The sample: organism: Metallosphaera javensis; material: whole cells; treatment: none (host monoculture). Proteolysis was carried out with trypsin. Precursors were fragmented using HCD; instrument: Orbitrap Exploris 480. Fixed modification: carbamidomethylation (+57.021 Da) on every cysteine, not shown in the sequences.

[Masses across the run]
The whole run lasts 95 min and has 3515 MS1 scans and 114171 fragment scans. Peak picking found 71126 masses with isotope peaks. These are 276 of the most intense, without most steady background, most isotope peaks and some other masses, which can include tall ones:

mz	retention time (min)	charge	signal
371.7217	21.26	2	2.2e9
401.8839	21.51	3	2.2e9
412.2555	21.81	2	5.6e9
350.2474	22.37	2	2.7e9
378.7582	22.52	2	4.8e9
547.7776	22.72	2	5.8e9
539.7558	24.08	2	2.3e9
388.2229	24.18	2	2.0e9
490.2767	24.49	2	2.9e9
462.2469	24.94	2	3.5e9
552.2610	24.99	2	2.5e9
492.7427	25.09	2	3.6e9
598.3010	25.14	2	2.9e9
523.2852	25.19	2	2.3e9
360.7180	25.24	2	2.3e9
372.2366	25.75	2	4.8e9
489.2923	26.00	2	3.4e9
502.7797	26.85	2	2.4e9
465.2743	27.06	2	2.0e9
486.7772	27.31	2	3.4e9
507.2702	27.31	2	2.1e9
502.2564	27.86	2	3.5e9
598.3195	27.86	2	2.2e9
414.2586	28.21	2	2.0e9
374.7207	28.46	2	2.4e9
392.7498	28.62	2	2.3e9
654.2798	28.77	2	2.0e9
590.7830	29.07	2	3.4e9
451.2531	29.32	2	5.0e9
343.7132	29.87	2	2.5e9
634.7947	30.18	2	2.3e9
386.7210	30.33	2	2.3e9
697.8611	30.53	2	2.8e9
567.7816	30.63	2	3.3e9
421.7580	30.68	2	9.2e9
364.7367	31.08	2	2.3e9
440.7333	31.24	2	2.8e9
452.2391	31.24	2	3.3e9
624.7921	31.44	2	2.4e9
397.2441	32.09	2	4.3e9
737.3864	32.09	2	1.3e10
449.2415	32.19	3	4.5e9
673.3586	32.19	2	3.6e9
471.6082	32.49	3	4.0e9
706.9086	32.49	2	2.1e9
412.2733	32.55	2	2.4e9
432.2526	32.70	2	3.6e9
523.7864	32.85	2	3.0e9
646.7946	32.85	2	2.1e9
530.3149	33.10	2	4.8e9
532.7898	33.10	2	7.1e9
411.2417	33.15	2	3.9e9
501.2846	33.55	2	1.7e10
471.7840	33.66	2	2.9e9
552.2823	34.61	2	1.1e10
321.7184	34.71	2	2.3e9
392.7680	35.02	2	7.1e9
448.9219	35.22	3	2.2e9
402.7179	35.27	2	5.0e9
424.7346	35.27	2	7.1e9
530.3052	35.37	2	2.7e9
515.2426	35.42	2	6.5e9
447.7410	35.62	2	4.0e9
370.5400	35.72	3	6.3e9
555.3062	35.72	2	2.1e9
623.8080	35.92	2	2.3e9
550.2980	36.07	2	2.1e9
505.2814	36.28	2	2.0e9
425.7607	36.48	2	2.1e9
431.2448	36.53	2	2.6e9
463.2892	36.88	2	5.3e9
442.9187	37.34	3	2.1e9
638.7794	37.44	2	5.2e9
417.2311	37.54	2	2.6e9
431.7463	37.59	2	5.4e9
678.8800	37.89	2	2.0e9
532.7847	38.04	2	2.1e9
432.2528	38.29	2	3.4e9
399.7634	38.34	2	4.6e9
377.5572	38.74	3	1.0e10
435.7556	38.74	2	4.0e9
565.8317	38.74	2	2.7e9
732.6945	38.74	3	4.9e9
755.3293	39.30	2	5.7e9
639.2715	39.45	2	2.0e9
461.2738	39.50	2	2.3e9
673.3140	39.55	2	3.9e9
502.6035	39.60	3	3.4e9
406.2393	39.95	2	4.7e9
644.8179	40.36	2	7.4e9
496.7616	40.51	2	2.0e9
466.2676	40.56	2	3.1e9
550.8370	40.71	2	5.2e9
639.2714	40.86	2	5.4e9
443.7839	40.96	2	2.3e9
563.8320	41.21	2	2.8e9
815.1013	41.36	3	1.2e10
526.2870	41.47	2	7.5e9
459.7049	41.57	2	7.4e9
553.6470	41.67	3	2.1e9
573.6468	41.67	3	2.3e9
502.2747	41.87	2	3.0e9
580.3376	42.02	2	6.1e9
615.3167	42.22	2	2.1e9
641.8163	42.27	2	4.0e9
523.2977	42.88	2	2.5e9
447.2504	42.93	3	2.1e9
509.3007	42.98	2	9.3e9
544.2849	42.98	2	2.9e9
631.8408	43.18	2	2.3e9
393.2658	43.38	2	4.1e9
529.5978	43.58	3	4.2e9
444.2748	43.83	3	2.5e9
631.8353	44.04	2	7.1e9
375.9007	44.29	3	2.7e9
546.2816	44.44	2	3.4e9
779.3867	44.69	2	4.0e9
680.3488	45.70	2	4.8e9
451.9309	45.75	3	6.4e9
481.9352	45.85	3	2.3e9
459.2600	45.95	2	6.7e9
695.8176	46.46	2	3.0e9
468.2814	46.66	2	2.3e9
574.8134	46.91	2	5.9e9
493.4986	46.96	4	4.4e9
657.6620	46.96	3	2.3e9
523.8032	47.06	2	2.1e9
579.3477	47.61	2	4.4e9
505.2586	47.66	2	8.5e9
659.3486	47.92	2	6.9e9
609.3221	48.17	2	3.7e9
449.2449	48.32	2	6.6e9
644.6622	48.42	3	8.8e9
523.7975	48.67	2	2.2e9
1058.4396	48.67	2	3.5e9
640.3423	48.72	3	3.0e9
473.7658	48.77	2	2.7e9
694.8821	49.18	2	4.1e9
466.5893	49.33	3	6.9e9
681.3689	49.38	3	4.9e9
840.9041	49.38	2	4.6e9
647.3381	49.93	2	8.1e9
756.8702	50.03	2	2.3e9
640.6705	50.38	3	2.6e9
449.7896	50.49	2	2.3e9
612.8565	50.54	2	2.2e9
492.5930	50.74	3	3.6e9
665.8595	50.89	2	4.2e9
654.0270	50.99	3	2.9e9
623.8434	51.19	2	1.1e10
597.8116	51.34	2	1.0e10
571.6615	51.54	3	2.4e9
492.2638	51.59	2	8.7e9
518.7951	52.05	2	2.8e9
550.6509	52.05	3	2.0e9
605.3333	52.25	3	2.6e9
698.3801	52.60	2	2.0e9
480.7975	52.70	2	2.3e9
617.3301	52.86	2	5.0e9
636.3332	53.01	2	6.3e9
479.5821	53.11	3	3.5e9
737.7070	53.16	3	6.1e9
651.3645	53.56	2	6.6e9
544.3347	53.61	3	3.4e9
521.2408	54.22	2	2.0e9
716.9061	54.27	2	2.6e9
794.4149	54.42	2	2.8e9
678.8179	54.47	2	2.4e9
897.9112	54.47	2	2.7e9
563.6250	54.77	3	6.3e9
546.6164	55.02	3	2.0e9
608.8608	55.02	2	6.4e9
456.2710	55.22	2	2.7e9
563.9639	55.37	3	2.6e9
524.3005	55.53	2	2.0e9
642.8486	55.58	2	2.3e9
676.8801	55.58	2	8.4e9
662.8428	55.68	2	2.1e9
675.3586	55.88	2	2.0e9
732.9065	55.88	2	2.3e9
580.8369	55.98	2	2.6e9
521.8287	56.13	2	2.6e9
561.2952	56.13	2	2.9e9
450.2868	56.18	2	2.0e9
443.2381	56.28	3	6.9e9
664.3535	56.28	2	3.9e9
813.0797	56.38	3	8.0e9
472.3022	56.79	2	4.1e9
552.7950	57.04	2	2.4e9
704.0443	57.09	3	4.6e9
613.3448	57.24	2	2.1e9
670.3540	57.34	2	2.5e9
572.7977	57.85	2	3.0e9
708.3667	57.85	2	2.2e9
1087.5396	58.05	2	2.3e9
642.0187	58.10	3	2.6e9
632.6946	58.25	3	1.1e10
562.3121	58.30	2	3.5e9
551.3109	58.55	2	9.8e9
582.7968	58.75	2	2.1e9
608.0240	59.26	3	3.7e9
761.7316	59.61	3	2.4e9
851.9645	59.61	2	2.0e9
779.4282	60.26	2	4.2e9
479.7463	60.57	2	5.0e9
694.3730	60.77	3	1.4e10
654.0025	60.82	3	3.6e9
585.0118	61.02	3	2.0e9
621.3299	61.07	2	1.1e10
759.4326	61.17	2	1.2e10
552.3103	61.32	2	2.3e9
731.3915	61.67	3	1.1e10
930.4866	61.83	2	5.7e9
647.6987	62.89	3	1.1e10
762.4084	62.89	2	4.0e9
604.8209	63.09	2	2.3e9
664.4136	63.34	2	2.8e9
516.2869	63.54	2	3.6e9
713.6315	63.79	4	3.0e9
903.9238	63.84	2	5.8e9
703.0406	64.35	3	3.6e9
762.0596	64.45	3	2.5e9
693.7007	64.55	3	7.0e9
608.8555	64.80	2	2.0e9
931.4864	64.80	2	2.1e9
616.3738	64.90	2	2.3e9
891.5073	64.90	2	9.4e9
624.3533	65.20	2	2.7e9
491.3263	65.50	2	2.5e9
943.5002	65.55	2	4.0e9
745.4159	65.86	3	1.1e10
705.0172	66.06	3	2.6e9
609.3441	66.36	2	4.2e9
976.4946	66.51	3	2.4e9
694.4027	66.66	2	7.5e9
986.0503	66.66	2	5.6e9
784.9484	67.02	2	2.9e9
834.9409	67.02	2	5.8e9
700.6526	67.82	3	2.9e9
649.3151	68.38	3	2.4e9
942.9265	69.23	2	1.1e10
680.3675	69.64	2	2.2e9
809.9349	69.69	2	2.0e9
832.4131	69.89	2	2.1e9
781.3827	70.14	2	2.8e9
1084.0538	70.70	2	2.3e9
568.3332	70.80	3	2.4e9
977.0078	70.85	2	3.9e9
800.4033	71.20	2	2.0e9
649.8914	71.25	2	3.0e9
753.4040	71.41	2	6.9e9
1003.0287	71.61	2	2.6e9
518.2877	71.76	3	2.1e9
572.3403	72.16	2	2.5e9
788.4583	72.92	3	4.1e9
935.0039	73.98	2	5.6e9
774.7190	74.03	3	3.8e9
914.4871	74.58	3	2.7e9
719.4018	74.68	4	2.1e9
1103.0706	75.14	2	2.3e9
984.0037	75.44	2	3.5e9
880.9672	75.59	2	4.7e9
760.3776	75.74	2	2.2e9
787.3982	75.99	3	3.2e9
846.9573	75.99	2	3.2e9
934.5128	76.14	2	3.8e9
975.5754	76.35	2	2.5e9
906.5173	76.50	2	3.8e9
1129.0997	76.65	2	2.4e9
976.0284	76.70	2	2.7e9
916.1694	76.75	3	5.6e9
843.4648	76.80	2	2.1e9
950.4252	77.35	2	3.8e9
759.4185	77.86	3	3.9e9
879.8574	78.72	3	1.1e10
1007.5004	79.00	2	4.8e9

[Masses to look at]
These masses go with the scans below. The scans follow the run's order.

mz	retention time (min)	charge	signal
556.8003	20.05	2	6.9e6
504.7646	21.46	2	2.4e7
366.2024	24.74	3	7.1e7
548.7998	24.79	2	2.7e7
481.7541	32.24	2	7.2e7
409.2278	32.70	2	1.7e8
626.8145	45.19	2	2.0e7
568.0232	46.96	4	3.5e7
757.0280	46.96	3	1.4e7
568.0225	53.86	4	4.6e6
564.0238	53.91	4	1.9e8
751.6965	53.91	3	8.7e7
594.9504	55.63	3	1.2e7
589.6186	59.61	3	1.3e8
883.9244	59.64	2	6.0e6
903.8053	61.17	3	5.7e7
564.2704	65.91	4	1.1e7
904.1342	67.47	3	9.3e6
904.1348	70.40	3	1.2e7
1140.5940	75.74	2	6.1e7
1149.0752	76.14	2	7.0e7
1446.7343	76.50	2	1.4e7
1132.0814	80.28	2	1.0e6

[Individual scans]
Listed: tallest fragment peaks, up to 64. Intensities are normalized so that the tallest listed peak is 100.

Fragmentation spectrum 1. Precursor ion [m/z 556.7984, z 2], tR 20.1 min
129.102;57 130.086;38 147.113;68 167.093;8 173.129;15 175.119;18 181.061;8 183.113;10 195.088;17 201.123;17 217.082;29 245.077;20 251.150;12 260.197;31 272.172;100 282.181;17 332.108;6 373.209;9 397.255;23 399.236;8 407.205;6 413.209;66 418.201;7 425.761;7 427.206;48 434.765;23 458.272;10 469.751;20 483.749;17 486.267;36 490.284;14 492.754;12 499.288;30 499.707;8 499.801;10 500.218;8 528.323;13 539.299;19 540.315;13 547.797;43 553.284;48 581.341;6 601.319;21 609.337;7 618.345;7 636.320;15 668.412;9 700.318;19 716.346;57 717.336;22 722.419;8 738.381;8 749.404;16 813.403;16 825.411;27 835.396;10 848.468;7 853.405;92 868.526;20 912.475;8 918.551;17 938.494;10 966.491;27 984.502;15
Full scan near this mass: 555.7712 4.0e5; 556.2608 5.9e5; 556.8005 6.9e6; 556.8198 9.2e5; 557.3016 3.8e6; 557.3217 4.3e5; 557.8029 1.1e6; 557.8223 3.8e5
Peptide matches:
- VTVIM(ox)PSHGR, 0.99
Ion assignments: 173.129 a2, 175.119 y1, 183.113 b2-H2O, 201.123 b2, 282.181 b3-H2O, 407.205 y7 2+, 547.797 p-H2O 2+, 553.284 y5, 636.320 y6-CH4SO, 700.318 y6, 749.404 y7-CH4SO, 813.403 y7, 848.468 y8-CH4SO, 912.475 y8

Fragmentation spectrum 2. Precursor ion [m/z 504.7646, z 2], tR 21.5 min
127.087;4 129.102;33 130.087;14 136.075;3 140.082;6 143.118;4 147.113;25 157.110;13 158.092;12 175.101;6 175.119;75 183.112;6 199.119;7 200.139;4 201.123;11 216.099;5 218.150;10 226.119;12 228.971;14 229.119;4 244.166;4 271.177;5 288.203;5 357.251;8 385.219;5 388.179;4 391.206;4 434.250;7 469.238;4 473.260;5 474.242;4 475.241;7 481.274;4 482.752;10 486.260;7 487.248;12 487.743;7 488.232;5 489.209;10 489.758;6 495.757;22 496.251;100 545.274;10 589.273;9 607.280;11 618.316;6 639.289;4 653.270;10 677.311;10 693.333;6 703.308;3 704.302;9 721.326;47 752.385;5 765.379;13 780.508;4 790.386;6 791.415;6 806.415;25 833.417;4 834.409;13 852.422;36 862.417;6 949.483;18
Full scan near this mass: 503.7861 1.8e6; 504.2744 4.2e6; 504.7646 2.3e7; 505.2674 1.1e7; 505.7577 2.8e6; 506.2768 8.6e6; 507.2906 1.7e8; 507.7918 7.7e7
Peptide matches:
- RSFDTNIR, 0.99
Ion assignments: 157.110 y1-H2O, 158.092 y1-NH3, 175.119 y1, 216.099 int TN, 271.177 y2-NH3, 288.203 y2, 385.219 y3-NH3, 391.206 b3, 486.260 y4-NH3, 488.232 b4-H2O, 489.209 b4-NH3, 495.757 p-H2O 2+, 496.251 p-NH3 2+, 589.273 b5-H2O, 607.280 b5, 618.316 y5, 693.333 a6, 703.308 b6-H2O, 704.302 b6-NH3, 721.326 b6, 765.379 y6, 806.415 a7, 834.409 b7, 852.422 y7

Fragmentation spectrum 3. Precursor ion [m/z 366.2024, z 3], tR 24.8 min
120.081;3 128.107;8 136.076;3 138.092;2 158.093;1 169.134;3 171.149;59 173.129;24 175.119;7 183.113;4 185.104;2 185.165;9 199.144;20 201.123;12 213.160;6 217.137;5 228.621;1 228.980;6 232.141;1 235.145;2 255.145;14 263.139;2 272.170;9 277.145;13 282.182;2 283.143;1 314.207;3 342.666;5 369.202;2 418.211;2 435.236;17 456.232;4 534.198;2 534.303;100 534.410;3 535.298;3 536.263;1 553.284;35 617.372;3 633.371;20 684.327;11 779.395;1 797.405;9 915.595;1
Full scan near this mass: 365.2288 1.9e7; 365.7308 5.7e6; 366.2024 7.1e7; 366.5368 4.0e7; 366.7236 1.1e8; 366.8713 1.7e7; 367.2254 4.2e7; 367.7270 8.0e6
Against scan 1, this peptide measures about 16.00 Da lighter. Recurring here: scan 1's b2, y1 and y5. Moved by the same mass: scan 1's y6 to 684.327, y7 to 797.405.
Peptide matches:
- VTVIMPSHGR, 0.99
Ion assignments: 158.093 y1-NH3, 173.129 a2, 175.119 y1, 183.113 b2-H2O, 185.104 y3 2+, 201.123 b2, 228.621 y4 2+, 232.141 y2, 277.145 y5 2+, 282.182 b3-H2O, 314.207 int TVI, 342.666 y6 2+, 369.202 y3, 456.232 y4, 536.263 y5-NH3, 553.284 y5, 684.327 y6, 779.395 y7-H2O, 797.405 y7

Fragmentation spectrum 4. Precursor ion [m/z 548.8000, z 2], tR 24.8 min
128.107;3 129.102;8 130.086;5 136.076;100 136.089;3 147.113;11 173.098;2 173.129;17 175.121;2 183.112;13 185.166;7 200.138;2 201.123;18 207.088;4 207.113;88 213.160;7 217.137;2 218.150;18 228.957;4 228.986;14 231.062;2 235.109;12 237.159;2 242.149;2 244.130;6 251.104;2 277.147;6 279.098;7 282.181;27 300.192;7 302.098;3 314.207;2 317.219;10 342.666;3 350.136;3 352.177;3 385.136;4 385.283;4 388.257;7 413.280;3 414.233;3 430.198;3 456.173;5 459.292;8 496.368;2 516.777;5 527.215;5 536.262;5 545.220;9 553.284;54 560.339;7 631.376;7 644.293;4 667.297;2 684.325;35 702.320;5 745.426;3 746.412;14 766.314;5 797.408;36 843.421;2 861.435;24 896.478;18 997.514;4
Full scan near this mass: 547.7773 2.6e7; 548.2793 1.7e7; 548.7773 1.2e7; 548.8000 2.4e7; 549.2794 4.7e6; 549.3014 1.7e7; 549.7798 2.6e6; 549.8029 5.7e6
Same neutral mass as scan 3, at another charge and at about the same time. Shared peaks include scan 3's b2, y1, y5, y5 2+, y6, y6 2+ and y7.
Peptide matches:
- VTVIMPSHGR, 0.99
Ion assignments: 173.129 a2, 175.121 y1, 183.112 b2-H2O, 201.123 b2, 277.147 y5 2+, 282.181 b3-H2O, 300.192 b3, 314.207 int TVI, 342.666 y6 2+, 352.177 y3-NH3, 385.283 a4, 413.280 b4, 536.262 y5-NH3, 553.284 y5, 667.297 y6-NH3, 684.325 y6, 797.408 y7, 896.478 y8

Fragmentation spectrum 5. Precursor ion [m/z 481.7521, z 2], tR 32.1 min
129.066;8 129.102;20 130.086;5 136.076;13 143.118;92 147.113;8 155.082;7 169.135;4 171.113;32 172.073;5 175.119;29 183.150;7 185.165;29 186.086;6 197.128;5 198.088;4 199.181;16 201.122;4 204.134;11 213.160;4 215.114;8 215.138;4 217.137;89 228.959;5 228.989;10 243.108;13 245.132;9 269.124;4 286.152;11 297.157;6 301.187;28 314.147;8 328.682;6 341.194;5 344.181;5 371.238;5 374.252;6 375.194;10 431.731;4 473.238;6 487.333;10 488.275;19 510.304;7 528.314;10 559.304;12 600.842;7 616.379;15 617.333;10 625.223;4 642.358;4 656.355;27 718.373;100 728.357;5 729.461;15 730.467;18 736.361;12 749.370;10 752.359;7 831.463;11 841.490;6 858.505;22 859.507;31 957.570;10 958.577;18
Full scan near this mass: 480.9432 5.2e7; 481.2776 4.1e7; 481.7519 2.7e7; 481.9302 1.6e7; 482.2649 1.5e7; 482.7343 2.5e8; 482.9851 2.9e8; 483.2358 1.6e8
Peptide matches:
- MITELAER, 0.95
Ion assignments: 175.119 y1, 217.137 a2, 245.132 b2, 286.152 y2-H2O, 344.181 int ITE, 375.194 y3, 473.238 p-NH3 2+, 488.275 y4, 617.333 y5, 718.373 y6, 831.463 y7
Likely co-fragmented peptide: AVAGGGAVEIEIAKR/3 at m/z 480.94, with 171.113 b2, 374.252 y3, 487.333 y4, 616.379 y5, 729.461 y6, 858.505 y7, 957.570 y8

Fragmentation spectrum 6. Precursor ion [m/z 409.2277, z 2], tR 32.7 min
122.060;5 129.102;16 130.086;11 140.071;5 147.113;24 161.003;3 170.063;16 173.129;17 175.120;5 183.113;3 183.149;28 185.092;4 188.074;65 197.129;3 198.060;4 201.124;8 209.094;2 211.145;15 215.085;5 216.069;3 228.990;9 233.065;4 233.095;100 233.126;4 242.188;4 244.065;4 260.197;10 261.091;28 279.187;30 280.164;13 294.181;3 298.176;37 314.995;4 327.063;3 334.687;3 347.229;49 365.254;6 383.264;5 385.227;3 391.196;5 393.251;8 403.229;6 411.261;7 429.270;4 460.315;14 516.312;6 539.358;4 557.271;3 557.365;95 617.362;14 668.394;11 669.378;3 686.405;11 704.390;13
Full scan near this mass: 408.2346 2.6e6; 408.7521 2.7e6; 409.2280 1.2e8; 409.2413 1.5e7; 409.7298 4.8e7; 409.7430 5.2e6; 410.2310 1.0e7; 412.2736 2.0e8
Peptide matches:
- MEPISLK, 0.99
Ion assignments: 129.102 y1-H2O, 130.086 y1-NH3, 147.113 y1, 173.129 int IS-CO, 183.113 int IS-H2O, 183.149 int PI-CO, 201.124 int IS, 211.145 int PI, 233.095 a2, 242.188 y2-H2O, 260.197 y2, 261.091 b2, 279.187 y5 2+, 280.164 int PIS-H2O, 298.176 int PIS, 347.229 y3, 411.261 int PISL, 460.315 y4, 539.358 y5-H2O, 557.365 y5, 668.394 y6-H2O, 669.378 y6-NH3, 686.405 y6

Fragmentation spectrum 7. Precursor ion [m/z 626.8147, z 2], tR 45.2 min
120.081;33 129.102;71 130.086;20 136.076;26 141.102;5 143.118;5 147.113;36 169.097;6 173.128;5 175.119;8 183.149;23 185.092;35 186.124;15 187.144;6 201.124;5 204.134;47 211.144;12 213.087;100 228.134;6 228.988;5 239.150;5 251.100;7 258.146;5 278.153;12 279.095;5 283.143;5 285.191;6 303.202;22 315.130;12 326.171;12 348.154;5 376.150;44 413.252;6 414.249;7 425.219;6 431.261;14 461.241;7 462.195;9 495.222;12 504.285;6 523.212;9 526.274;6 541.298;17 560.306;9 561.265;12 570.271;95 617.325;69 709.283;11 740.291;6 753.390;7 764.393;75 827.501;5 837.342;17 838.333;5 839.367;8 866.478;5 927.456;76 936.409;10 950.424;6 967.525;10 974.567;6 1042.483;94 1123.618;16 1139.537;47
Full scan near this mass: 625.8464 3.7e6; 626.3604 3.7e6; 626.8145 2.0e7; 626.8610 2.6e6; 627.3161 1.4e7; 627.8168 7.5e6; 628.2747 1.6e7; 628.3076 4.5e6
Peptide matches:
- IPDYFGEQVGK, 0.99
Ion assignments: 120.081 F immonium, 129.102 y1-H2O, 130.086 y1-NH3, 136.076 Y immonium, 147.113 y1, 183.149 a2, 185.092 int PD-CO, 186.124 y2-H2O, 204.134 y2, 211.144 b2, 213.087 int PD, 228.134 int QV, 279.095 int DY, 285.191 y3-H2O, 303.202 y3, 315.130 int GEQ, 326.171 b3, 376.150 int PDY, 413.252 y4-H2O, 431.261 y4, 462.195 int FGEQ, 560.306 y5, 561.265 y10-H2O 2+, 570.271 y10 2+, 617.325 y6, 709.283 int PDYFGE, 764.393 y7, 927.456 y8, 950.424 b8, 1042.483 y9, 1139.537 y10

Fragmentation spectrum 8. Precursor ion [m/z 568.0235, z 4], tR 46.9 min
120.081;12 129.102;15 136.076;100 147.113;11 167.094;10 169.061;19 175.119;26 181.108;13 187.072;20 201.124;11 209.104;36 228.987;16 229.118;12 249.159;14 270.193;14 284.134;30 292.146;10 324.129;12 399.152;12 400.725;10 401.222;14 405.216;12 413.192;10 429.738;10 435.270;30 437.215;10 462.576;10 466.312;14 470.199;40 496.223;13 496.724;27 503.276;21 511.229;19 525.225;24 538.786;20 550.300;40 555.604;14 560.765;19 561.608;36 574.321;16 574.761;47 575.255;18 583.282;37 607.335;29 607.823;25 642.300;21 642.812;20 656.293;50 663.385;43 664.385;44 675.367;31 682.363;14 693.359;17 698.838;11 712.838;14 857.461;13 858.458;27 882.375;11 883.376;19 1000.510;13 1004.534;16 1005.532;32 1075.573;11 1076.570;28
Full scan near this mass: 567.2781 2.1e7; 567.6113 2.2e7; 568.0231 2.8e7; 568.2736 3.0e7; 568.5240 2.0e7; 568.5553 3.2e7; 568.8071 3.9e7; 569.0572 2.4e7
Peptide matches:
- VEDGNM(ox)HHLVYLYVIGEHQ, 0.99
Ion assignments: 136.076 Y immonium, 201.124 a2, 229.118 b2, 284.134 y2, 292.146 y5 2+, 324.129 int GEH, 437.215 int IGEH, 470.199 y4, 525.225 b9 2+, 574.761 b10 2+, 583.282 y5, 656.293 b11 2+, 712.838 b12 2+

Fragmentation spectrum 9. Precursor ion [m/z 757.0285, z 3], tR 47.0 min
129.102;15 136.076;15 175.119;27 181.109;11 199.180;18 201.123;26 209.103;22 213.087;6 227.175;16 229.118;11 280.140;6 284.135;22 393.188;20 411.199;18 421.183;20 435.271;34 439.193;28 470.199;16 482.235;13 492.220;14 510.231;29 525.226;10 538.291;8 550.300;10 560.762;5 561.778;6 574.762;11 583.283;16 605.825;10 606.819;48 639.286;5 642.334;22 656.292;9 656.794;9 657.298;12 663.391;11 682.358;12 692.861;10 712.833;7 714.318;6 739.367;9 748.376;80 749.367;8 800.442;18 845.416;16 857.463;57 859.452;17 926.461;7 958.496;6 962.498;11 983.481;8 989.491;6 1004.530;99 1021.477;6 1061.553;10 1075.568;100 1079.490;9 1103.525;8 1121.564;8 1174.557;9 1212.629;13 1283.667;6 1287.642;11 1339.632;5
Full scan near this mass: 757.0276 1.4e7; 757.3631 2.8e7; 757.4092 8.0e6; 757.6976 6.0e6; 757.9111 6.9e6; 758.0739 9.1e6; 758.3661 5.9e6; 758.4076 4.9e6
Same neutral mass as scan 8, at another charge and at about the same time. The peaks in common include scan 8's b2, b9 2+, b10 2+, b11 2+, b12 2+, y2, y4 and y5.
Peptide matches:
- VEDGNM(ox)HHLVYLYVIGEHQ, 0.99
Ion assignments: 136.076 Y immonium, 201.123 a2, 229.118 b2, 284.135 y2, 470.199 y4, 525.226 b9 2+, 574.762 b10 2+, 583.283 y5, 656.292 b11 2+, 656.794 b11 2+ M+1, 657.298 b11 2+ M+2, 682.358 y6, 712.833 b12 2+, 845.416 y7, 958.496 y8, 1121.564 y9

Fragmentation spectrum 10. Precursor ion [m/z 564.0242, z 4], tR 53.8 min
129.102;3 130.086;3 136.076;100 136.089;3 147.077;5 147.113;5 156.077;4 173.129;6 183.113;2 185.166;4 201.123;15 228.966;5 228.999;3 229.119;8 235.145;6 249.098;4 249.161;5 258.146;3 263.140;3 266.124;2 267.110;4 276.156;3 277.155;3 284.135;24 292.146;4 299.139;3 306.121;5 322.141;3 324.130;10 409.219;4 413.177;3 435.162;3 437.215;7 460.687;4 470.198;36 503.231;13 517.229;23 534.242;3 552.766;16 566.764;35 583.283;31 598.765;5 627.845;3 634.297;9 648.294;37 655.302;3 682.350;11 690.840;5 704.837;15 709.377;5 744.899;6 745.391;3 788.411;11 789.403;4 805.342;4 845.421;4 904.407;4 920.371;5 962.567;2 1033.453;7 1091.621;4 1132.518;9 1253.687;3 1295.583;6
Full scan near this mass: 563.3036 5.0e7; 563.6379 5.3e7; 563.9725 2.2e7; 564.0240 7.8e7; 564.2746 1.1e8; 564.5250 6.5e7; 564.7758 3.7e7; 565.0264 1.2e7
Compared with scan 9, this peptide measures about 16.00 Da lighter. Recurring here: scan 9's b2, y2, y4, y5, y6 and y7. Moved by the same mass, divided by the ion's charge: that scan's b9 2+ to 517.229, b10 2+ to 566.764, b11 2+ to 648.294, b12 2+ to 704.837.
Peptide matches:
- VEDGNMHHLVYLYVIGEHQ, 0.99
Ion assignments: 136.076 Y immonium, 147.077 y1, 201.123 a2, 229.119 b2, 235.145 int VY-CO, 249.161 int YL-CO, 263.140 int VY, 266.124 y2-H2O, 267.110 y2-NH3, 277.155 int YL, 284.135 y2, 292.146 y5 2+, 306.121 int GEH-H2O, 324.130 int GEH, 413.177 y3, 437.215 int IGEH, 460.687 b8 2+, 470.198 y4, 517.229 b9 2+, 552.766 y9-NH3 2+, 566.764 b10 2+, 583.283 y5, 648.294 b11 2+, 682.350 y6, 704.837 b12 2+, 845.421 y7, 920.371 b8, 1033.453 b9, 1132.518 b10, 1295.583 b11

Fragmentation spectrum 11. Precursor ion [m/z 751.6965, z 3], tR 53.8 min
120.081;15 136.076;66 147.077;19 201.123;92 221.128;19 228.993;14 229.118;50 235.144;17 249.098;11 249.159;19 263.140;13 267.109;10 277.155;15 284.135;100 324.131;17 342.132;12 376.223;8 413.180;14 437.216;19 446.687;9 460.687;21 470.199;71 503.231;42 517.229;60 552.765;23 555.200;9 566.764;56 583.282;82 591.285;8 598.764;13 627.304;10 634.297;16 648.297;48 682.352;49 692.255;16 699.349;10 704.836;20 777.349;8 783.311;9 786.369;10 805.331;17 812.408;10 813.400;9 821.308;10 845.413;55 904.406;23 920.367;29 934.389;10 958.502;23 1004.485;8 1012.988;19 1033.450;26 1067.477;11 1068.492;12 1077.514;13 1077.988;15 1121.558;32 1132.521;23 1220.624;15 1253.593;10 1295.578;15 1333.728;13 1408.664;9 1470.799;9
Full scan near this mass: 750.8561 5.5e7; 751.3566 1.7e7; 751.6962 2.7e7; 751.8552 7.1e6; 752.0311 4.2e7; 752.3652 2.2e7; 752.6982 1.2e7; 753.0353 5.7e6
The same neutral mass as scan 10, in a different charge state and at about the same time. Recurring here: scan 10's b12 2+, y1, y2, y3, y4, y5, y6 and y7.
Peptide matches:
- VEDGNMHHLVYLYVIGEHQ, 0.99
Ion assignments: 136.076 Y immonium, 147.077 y1, 201.123 a2, 229.118 b2, 235.144 int VY-CO, 249.159 int YL-CO, 263.140 int VY, 267.109 y2-NH3, 277.155 int YL, 284.135 y2, 324.131 int GEH, 376.223 int LVY, 413.180 y3, 437.216 int IGEH, 460.687 b8 2+, 470.199 y4, 517.229 b9 2+, 552.765 y9-NH3 2+, 566.764 b10 2+, 583.282 y5, 648.297 b11 2+, 682.352 y6, 704.836 b12 2+, 783.311 b7, 786.369 b13 2+, 845.413 y7, 920.367 b8, 958.502 y8, 1004.485 y17-NH3 2+, 1012.988 y17 2+, 1033.450 b9, 1068.492 y18-H2O 2+, 1077.514 y18 2+, 1121.558 y9, 1132.521 b10, 1220.624 y10, 1295.578 b11, 1333.728 y11, 1408.664 b12

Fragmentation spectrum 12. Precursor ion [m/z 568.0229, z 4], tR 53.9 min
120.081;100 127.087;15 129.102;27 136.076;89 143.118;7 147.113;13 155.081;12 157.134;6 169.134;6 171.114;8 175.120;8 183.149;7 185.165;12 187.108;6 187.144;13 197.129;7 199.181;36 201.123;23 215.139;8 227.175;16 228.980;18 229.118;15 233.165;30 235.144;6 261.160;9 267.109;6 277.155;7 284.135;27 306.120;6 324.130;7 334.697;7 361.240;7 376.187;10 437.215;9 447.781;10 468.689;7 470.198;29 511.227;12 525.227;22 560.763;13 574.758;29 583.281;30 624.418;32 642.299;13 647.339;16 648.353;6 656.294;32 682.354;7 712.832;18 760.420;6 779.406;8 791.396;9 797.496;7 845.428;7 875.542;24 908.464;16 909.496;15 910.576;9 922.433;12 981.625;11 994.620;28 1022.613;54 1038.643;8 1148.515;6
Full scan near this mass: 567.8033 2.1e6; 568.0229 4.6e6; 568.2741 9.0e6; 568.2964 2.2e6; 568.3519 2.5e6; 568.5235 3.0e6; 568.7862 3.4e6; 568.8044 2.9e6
The same neutral mass as scan 9, at another charge, but 7 min later. Shared peaks include scan 9's b10 2+, b11 2+, b12 2+, y2, y4, y5, y6 and y7.
Peptide matches:
- VEDGNM(ox)HHLVYLYVIGEHQ, 0.99
Ion assignments: 136.076 Y immonium, 201.123 a2, 229.118 b2, 267.109 y2-NH3, 284.135 y2, 306.120 int GEH-H2O, 324.130 int GEH, 437.215 int IGEH, 468.689 b8 2+, 470.198 y4, 525.227 b9 2+, 574.758 b10 2+, 583.281 y5, 656.294 b11 2+, 682.354 y6, 712.832 b12 2+, 845.428 y7, 1148.515 b10

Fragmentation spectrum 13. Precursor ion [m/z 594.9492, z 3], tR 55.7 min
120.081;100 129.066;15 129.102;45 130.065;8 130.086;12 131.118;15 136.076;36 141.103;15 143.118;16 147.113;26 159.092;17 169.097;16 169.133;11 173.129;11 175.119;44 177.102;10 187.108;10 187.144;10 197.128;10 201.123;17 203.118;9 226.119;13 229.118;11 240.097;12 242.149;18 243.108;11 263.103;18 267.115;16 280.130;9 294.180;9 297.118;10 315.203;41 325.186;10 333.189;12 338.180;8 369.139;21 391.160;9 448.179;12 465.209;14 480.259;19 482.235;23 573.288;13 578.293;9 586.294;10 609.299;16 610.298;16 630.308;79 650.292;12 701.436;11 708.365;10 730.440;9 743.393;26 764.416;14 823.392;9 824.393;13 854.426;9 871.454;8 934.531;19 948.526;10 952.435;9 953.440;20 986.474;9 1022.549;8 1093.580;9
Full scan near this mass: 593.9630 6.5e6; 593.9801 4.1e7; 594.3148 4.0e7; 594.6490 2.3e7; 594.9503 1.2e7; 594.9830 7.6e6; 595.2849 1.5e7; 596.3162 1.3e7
Peptide matches:
- M(ox)FQGGIFDQLGGGFHR, 0.90
Ion assignments: 120.081 F immonium, 175.119 y1, 243.108 int QGG, 267.115 a2, 391.160 int FDQ, 573.288 y5, 586.294 b6-CH4SO, 630.308 y6, 650.292 b6, 743.393 y7, 854.426 y8-NH3, 871.454 y8, 986.474 y9

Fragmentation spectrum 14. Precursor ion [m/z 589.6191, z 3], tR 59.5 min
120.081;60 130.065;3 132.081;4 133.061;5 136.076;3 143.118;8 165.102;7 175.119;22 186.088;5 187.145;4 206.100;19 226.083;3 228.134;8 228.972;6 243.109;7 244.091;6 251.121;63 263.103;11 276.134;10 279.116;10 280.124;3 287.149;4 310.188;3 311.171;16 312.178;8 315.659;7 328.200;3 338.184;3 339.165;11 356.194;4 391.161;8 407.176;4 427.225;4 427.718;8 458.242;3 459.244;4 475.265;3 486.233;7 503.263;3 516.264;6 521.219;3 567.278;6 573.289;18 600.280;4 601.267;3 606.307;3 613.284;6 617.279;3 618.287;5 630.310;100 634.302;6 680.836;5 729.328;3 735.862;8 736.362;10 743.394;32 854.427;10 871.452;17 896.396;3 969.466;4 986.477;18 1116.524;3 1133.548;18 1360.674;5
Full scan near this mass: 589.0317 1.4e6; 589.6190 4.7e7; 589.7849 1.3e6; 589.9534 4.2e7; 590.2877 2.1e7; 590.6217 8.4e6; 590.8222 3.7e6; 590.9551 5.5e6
Relative to scan 13, this peptide measures about 15.99 Da lighter. Shared peaks include that scan's y1, y5, y6, y7, y8 and y9. Shifted by that mass: scan 13's b6 to 634.302.
Peptide matches:
- MFQGGIFDQLGGGFHR, 0.99
Ion assignments: 120.081 F immonium, 175.119 y1, 186.088 int QG, 228.134 int GGI, 243.109 int QGG, 244.091 int DQ, 251.121 a2, 263.103 int FD, 276.134 int FQ, 279.116 b2, 287.149 y5 2+, 312.178 y2, 315.659 y6 2+, 356.194 int QGGI, 391.161 int FDQ, 407.176 b3, 427.718 y8-NH3 2+, 459.244 y3, 516.264 y4, 521.219 b5, 567.278 y10 2+, 573.289 y5, 606.307 a6, 613.284 y6-NH3, 617.279 b6-NH3, 630.310 y6, 634.302 b6, 680.836 y13 2+, 735.862 y14-H2O 2+, 736.362 y14-NH3 2+, 743.394 y7, 854.427 y8-NH3, 871.452 y8, 896.396 b8, 986.477 y9, 1116.524 y10-NH3, 1133.548 y10, 1360.674 y13

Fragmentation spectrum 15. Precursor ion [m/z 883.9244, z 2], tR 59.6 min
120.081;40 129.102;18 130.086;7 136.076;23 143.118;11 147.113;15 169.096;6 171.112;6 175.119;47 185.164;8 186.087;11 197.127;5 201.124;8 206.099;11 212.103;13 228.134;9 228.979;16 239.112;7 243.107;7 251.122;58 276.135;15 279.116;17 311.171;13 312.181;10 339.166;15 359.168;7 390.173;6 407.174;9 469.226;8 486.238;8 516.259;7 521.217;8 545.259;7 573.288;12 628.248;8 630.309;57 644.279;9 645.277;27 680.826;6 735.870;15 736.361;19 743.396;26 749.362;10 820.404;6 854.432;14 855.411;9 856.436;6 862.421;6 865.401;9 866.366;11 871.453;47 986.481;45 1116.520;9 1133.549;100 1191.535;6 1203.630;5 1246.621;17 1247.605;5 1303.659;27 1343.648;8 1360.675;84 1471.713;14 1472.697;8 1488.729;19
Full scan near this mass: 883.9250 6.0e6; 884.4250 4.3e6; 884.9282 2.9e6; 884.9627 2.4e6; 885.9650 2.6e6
Same neutral mass as scan 14, in a different charge state and at about the same time. The peaks in common include that scan's y2, y5, y6, y7, y8, y9, y10 and y13.
Peptide matches:
- MFQGGIFDQLGGGFHR, 0.99
Ion assignments: 120.081 F immonium, 143.118 int GI-CO, 171.112 int GI, 175.119 y1, 186.087 int QG, 228.134 int GGI, 243.107 int QGG, 251.122 a2, 276.135 int FQ, 279.116 b2, 312.181 y2, 407.174 b3, 521.217 b5, 573.288 y5, 630.309 y6, 735.870 y14-H2O 2+, 736.361 y14-NH3 2+, 743.396 y7, 854.432 y8-NH3, 871.453 y8, 986.481 y9, 1116.520 y10-NH3, 1133.549 y10, 1246.621 y11, 1303.659 y12, 1343.648 y13-NH3, 1360.675 y13, 1471.713 y14-NH3, 1488.729 y14

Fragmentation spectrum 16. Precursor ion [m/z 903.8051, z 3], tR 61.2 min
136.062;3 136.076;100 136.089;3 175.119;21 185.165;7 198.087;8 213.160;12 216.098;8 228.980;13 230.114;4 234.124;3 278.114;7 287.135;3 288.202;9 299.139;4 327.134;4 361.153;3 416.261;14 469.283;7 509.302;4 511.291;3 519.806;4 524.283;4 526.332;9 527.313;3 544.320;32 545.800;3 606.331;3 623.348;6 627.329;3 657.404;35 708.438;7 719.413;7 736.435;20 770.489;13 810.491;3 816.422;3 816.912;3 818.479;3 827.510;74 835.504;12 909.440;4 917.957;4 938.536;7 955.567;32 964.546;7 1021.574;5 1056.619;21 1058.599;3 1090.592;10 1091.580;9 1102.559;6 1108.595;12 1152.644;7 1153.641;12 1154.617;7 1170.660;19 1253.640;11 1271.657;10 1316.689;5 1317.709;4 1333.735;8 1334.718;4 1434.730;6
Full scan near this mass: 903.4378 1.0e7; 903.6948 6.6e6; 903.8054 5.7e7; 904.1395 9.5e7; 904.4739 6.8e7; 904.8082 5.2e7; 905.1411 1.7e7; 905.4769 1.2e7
Peptide matches:
- VLVNM(ox)NLVEGQYYNTQGLLQQLR, 0.99
Ion assignments: 136.076 Y immonium, 175.119 y1, 185.165 a2, 198.087 int NT-H2O, 213.160 b2, 216.098 int NT, 230.114 int TQ, 278.114 int YN, 287.135 int TQG, 288.202 y2, 299.139 int YY-CO, 327.134 int YY, 361.153 int VNM(ox), 416.261 y3, 519.806 y9-H2O 2+, 544.320 y4, 623.348 b6-CH4SO, 657.404 y5, 736.435 b7-CH4SO, 770.489 y6, 810.491 y7-NH3, 827.510 y7, 835.504 b8-CH4SO, 938.536 y8-NH3, 955.567 y8, 964.546 b9-CH4SO, 1021.574 b10-CH4SO, 1056.619 y9, 1152.644 y10-H2O, 1153.641 y10-NH3, 1170.660 y10, 1316.689 y11-NH3

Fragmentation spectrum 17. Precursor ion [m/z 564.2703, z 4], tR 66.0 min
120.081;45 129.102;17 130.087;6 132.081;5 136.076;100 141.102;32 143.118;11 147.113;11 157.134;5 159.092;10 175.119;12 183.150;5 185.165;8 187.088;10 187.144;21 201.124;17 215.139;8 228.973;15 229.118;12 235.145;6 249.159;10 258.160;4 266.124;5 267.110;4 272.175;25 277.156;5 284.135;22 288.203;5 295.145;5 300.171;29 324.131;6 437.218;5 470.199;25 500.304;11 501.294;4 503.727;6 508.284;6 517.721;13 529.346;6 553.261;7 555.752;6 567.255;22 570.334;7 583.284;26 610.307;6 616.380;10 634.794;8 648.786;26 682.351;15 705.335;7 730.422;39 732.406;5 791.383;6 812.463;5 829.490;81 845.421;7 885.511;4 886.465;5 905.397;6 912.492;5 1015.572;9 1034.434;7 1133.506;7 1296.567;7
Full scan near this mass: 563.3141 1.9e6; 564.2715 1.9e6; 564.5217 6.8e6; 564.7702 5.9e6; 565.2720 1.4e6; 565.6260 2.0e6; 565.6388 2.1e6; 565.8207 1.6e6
Relative to scan 10, this peptide measures about 0.98 Da heavier. Recurring here: scan 10's b2, y2, y4, y5, y6 and y7. Moved by the same mass, divided by the ion's charge: that scan's b9 to 1034.434, b9 2+ to 517.721, b10 to 1133.506, b10 2+ to 567.255, b11 to 1296.567.
Peptide matches:
- VEDGN(deam)MHHLVYLYVIGEHQ, 0.90
Ion assignments: 136.076 Y immonium, 201.124 a2, 229.118 b2, 266.124 y2-H2O, 267.110 y2-NH3, 284.135 y2, 324.131 int GEH, 470.199 y4, 517.721 b9 2+, 567.255 b10 2+, 583.284 y5, 648.786 b11 2+, 682.351 y6, 705.335 b12 2+, 845.421 y7, 1034.434 b9, 1133.506 b10, 1296.567 b11

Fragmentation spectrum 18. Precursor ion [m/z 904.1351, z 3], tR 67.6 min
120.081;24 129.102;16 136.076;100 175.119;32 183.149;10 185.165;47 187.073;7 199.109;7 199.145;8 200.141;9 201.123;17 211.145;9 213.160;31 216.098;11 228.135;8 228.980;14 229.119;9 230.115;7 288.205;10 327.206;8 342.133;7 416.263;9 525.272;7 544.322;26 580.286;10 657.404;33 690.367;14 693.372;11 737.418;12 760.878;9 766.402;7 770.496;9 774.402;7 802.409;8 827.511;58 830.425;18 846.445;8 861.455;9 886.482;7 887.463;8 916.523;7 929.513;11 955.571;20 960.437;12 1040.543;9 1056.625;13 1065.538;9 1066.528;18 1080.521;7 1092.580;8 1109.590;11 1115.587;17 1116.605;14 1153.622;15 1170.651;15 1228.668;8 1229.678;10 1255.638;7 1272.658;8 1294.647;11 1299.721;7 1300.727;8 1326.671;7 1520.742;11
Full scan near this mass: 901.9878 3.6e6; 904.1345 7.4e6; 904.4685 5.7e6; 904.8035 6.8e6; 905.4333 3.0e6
Peptide matches:
- VLVNM(ox)N(deam)LVEGQYYNTQGLLQQLR, 0.45
- VLVN(deam)M(ox)NLVEGQYYNTQGLLQQLR, 0.30
- VLVNM(ox)NLVEGQ(deam)YYNTQGLLQQLR, 0.10
Ion assignments (top candidate): 136.076 Y immonium, 175.119 y1, 185.165 a2, 187.073 int EG, 201.123 int N(deam)L-CO, 213.160 b2, 216.098 int NT, 229.119 int N(deam)L, 230.115 int TQ, 288.205 y2, 327.206 int LVN, 416.263 y3, 544.322 y4, 657.404 y5, 737.418 b7-CH4SO, 770.496 y6, 827.511 y7, 955.571 y8, 1056.625 y9, 1153.622 y10-NH3, 1170.651 y10

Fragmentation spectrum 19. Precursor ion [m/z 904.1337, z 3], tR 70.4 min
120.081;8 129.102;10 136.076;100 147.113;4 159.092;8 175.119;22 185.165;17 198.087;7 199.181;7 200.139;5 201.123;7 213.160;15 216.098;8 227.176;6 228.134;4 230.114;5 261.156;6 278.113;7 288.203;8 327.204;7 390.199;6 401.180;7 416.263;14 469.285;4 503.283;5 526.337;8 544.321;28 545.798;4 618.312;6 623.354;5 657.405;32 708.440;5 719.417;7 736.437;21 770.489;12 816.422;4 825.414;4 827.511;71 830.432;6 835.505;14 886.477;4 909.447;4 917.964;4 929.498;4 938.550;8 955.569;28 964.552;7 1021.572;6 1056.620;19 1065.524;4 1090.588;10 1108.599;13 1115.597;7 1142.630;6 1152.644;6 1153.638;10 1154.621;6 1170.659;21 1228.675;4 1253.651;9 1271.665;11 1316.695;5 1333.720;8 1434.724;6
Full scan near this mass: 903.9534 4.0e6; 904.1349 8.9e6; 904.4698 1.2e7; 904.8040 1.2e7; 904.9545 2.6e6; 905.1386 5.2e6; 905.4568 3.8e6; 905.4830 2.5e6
Peptide matches:
- VLVNM(ox)N(deam)LVEGQYYNTQGLLQQLR, 0.45
- VLVN(deam)M(ox)NLVEGQYYNTQGLLQQLR, 0.35
- VLVNM(ox)NLVEGQ(deam)YYNTQGLLQQLR, 0.10
Ion assignments (top candidate): 136.076 Y immonium, 175.119 y1, 185.165 a2, 198.087 int NT-H2O, 199.181 int LL-CO, 213.160 b2, 216.098 int NT, 227.176 int LL, 230.114 int TQ, 278.113 int YN, 288.203 y2, 327.204 int LVN, 401.180 int NTQG, 416.263 y3, 544.321 y4, 657.405 y5, 770.489 y6, 827.511 y7, 938.550 y8-NH3, 955.569 y8, 1056.620 y9, 1152.644 y10-H2O, 1153.638 y10-NH3, 1170.659 y10, 1316.695 y11-NH3, 1333.720 y11

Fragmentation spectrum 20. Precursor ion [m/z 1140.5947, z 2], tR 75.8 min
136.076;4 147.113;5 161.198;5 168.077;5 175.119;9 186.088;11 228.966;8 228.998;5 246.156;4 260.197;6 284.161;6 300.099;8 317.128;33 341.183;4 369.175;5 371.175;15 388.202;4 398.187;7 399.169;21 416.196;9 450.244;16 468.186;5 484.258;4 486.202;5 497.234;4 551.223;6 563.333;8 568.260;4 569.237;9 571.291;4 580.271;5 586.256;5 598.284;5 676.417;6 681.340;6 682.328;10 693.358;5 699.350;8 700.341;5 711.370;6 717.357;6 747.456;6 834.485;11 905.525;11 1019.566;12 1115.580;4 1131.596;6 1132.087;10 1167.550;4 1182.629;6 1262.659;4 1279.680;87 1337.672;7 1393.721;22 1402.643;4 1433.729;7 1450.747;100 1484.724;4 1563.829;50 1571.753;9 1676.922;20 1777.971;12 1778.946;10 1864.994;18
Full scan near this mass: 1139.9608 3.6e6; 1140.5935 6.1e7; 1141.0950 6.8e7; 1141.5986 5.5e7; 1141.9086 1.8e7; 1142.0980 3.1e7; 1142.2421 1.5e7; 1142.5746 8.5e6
Peptide matches:
- QGMVSTLIGNPYNASALLGFAR, 0.99
Ion assignments: 136.076 Y immonium, 168.077 b2-H2O, 175.119 y1, 186.088 b2, 246.156 y2, 300.099 b3-NH3, 317.128 b3, 388.202 a4, 398.187 b4-H2O, 399.169 b4-NH3, 416.196 b4, 450.244 y4, 486.202 b5-NH3, 563.333 y5, 676.417 y6, 699.350 b7-H2O, 700.341 b7-NH3, 717.357 b7, 747.456 y7, 834.485 y8, 905.525 y9, 1019.566 y10, 1131.596 p-H2O 2+, 1132.087 p-NH3 2+, 1182.629 y11, 1262.659 y12-NH3, 1279.680 y12, 1393.721 y13, 1433.729 y14-NH3, 1450.747 y14, 1563.829 y15, 1676.922 y16, 1777.971 y17, 1864.994 y18

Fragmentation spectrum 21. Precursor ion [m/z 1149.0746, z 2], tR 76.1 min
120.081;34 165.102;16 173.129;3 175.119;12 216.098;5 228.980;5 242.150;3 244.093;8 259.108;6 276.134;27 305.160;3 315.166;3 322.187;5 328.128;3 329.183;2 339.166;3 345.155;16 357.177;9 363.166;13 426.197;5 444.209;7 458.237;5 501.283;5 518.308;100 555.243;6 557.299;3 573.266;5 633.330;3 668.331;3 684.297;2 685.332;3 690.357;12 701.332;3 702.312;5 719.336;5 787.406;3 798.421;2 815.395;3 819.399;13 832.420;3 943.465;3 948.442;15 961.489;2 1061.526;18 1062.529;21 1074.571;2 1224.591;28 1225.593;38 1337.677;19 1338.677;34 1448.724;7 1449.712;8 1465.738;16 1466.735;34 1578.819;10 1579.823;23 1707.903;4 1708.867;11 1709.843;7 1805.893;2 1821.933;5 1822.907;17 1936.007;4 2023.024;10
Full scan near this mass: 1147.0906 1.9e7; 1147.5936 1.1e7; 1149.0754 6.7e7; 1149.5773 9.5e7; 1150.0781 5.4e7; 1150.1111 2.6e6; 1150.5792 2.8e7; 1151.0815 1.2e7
Peptide matches:
- FQSLNELQLYLEEGDPVFR, 0.99
Ion assignments: 120.081 F immonium, 175.119 y1, 216.098 int QS, 242.150 int LQ, 244.093 int NE, 259.108 b2-NH3, 276.134 b2, 305.160 y2-NH3, 315.166 int SLN, 322.187 y2, 329.183 int QSL, 339.166 int LNE-H2O, 345.155 b3-H2O, 357.177 int LNE, 363.166 b3, 444.209 int SLNE, 458.237 b4-H2O, 501.283 y4-NH3, 518.308 y4, 573.266 b5-NH3, 633.330 y5, 690.357 y6, 702.312 b6-NH3, 719.336 b6, 815.395 b7-NH3, 819.399 y7, 832.420 b7, 948.442 y8, 1061.526 y9, 1062.529 y9 M+1, 1224.591 y10, 1225.593 y10 M+1, 1337.677 y11, 1465.738 y12, 1578.819 y13

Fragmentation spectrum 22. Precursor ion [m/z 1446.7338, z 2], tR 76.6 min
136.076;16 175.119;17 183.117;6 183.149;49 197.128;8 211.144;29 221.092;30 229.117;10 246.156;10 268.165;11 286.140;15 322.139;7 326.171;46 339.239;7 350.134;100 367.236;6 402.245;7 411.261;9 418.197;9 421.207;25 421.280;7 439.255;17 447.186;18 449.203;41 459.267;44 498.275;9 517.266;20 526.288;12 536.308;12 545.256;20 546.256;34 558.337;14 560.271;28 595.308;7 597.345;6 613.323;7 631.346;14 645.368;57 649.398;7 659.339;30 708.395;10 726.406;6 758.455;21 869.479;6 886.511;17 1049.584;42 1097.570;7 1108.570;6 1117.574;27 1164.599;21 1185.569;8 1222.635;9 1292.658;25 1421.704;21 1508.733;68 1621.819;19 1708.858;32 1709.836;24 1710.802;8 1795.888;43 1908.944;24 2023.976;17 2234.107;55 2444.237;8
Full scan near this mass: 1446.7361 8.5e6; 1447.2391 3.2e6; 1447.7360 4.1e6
Peptide matches: unknown

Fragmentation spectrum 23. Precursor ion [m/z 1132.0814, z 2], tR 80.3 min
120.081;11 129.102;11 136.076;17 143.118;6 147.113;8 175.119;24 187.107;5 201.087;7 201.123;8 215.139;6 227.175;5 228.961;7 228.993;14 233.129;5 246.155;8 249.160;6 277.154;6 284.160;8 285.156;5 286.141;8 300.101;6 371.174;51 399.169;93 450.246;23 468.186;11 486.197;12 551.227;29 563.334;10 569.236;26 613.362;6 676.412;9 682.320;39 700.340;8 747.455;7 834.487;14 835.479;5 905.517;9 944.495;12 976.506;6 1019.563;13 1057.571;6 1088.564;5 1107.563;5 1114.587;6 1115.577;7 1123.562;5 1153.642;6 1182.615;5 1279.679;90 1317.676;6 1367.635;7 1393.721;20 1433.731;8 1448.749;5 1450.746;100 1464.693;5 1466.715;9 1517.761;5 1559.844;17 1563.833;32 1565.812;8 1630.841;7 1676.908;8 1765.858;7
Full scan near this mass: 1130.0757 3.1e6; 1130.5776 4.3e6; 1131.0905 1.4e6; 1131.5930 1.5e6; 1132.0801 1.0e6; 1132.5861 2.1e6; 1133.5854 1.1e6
Compared with scan 20, this peptide measures about 17.03 Da lighter. Recurring here: that scan's y9, y10, y11, y12, y13, y14, y15 and y16. Shifted by that mass: scan 20's b3 to 300.101, b4 to 399.169, b7 to 700.340.
Peptide matches:
- (pyro)-QGMVSTLIGNPYNASALLGFAR, 0.99
Ion assignments: 120.081 F immonium, 136.076 Y immonium, 175.119 y1, 187.107 int VS, 215.139 int TL, 227.175 int LI, 246.155 y2, 285.156 int IGN, 300.101 b3, 371.174 a4, 399.169 b4, 450.246 y4, 468.186 b5-H2O, 486.197 b5, 563.334 y5, 569.236 b6-H2O, 676.412 y6, 682.320 b7-H2O, 700.340 b7, 747.455 y7, 834.487 y8, 905.517 y9, 1019.563 y10, 1123.562 p-NH3 2+, 1182.615 y11, 1279.679 y12, 1393.721 y13, 1433.731 y14-NH3, 1450.746 y14, 1563.833 y15, 1676.908 y16

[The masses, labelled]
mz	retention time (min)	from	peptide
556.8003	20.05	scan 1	VTVIM(ox)PSHGR
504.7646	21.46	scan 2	RSFDTNIR
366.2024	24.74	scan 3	VTVIMPSHGR
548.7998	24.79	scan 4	VTVIMPSHGR
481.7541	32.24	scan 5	MITELAER
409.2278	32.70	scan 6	MEPISLK
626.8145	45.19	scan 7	IPDYFGEQVGK
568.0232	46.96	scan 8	VEDGNM(ox)HHLVYLYVIGEHQ
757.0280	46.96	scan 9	VEDGNM(ox)HHLVYLYVIGEHQ
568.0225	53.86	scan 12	VEDGNM(ox)HHLVYLYVIGEHQ
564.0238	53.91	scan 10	VEDGNMHHLVYLYVIGEHQ
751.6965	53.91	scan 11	VEDGNMHHLVYLYVIGEHQ
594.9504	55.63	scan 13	M(ox)FQGGIFDQLGGGFHR
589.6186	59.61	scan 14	MFQGGIFDQLGGGFHR
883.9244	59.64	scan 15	MFQGGIFDQLGGGFHR
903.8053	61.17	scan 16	VLVNM(ox)NLVEGQYYNTQGLLQQLR
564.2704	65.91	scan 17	VEDGN(deam)MHHLVYLYVIGEHQ
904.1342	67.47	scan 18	VLVNM(ox)N(deam)LVEGQYYNTQGLLQQLR (uncertain)
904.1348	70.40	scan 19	VLVNM(ox)N(deam)LVEGQYYNTQGLLQQLR (uncertain)
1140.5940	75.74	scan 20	QGMVSTLIGNPYNASALLGFAR
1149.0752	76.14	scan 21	FQSLNELQLYLEEGDPVFR
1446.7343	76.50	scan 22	unknown
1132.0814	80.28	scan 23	(pyro)-QGMVSTLIGNPYNASALLGFAR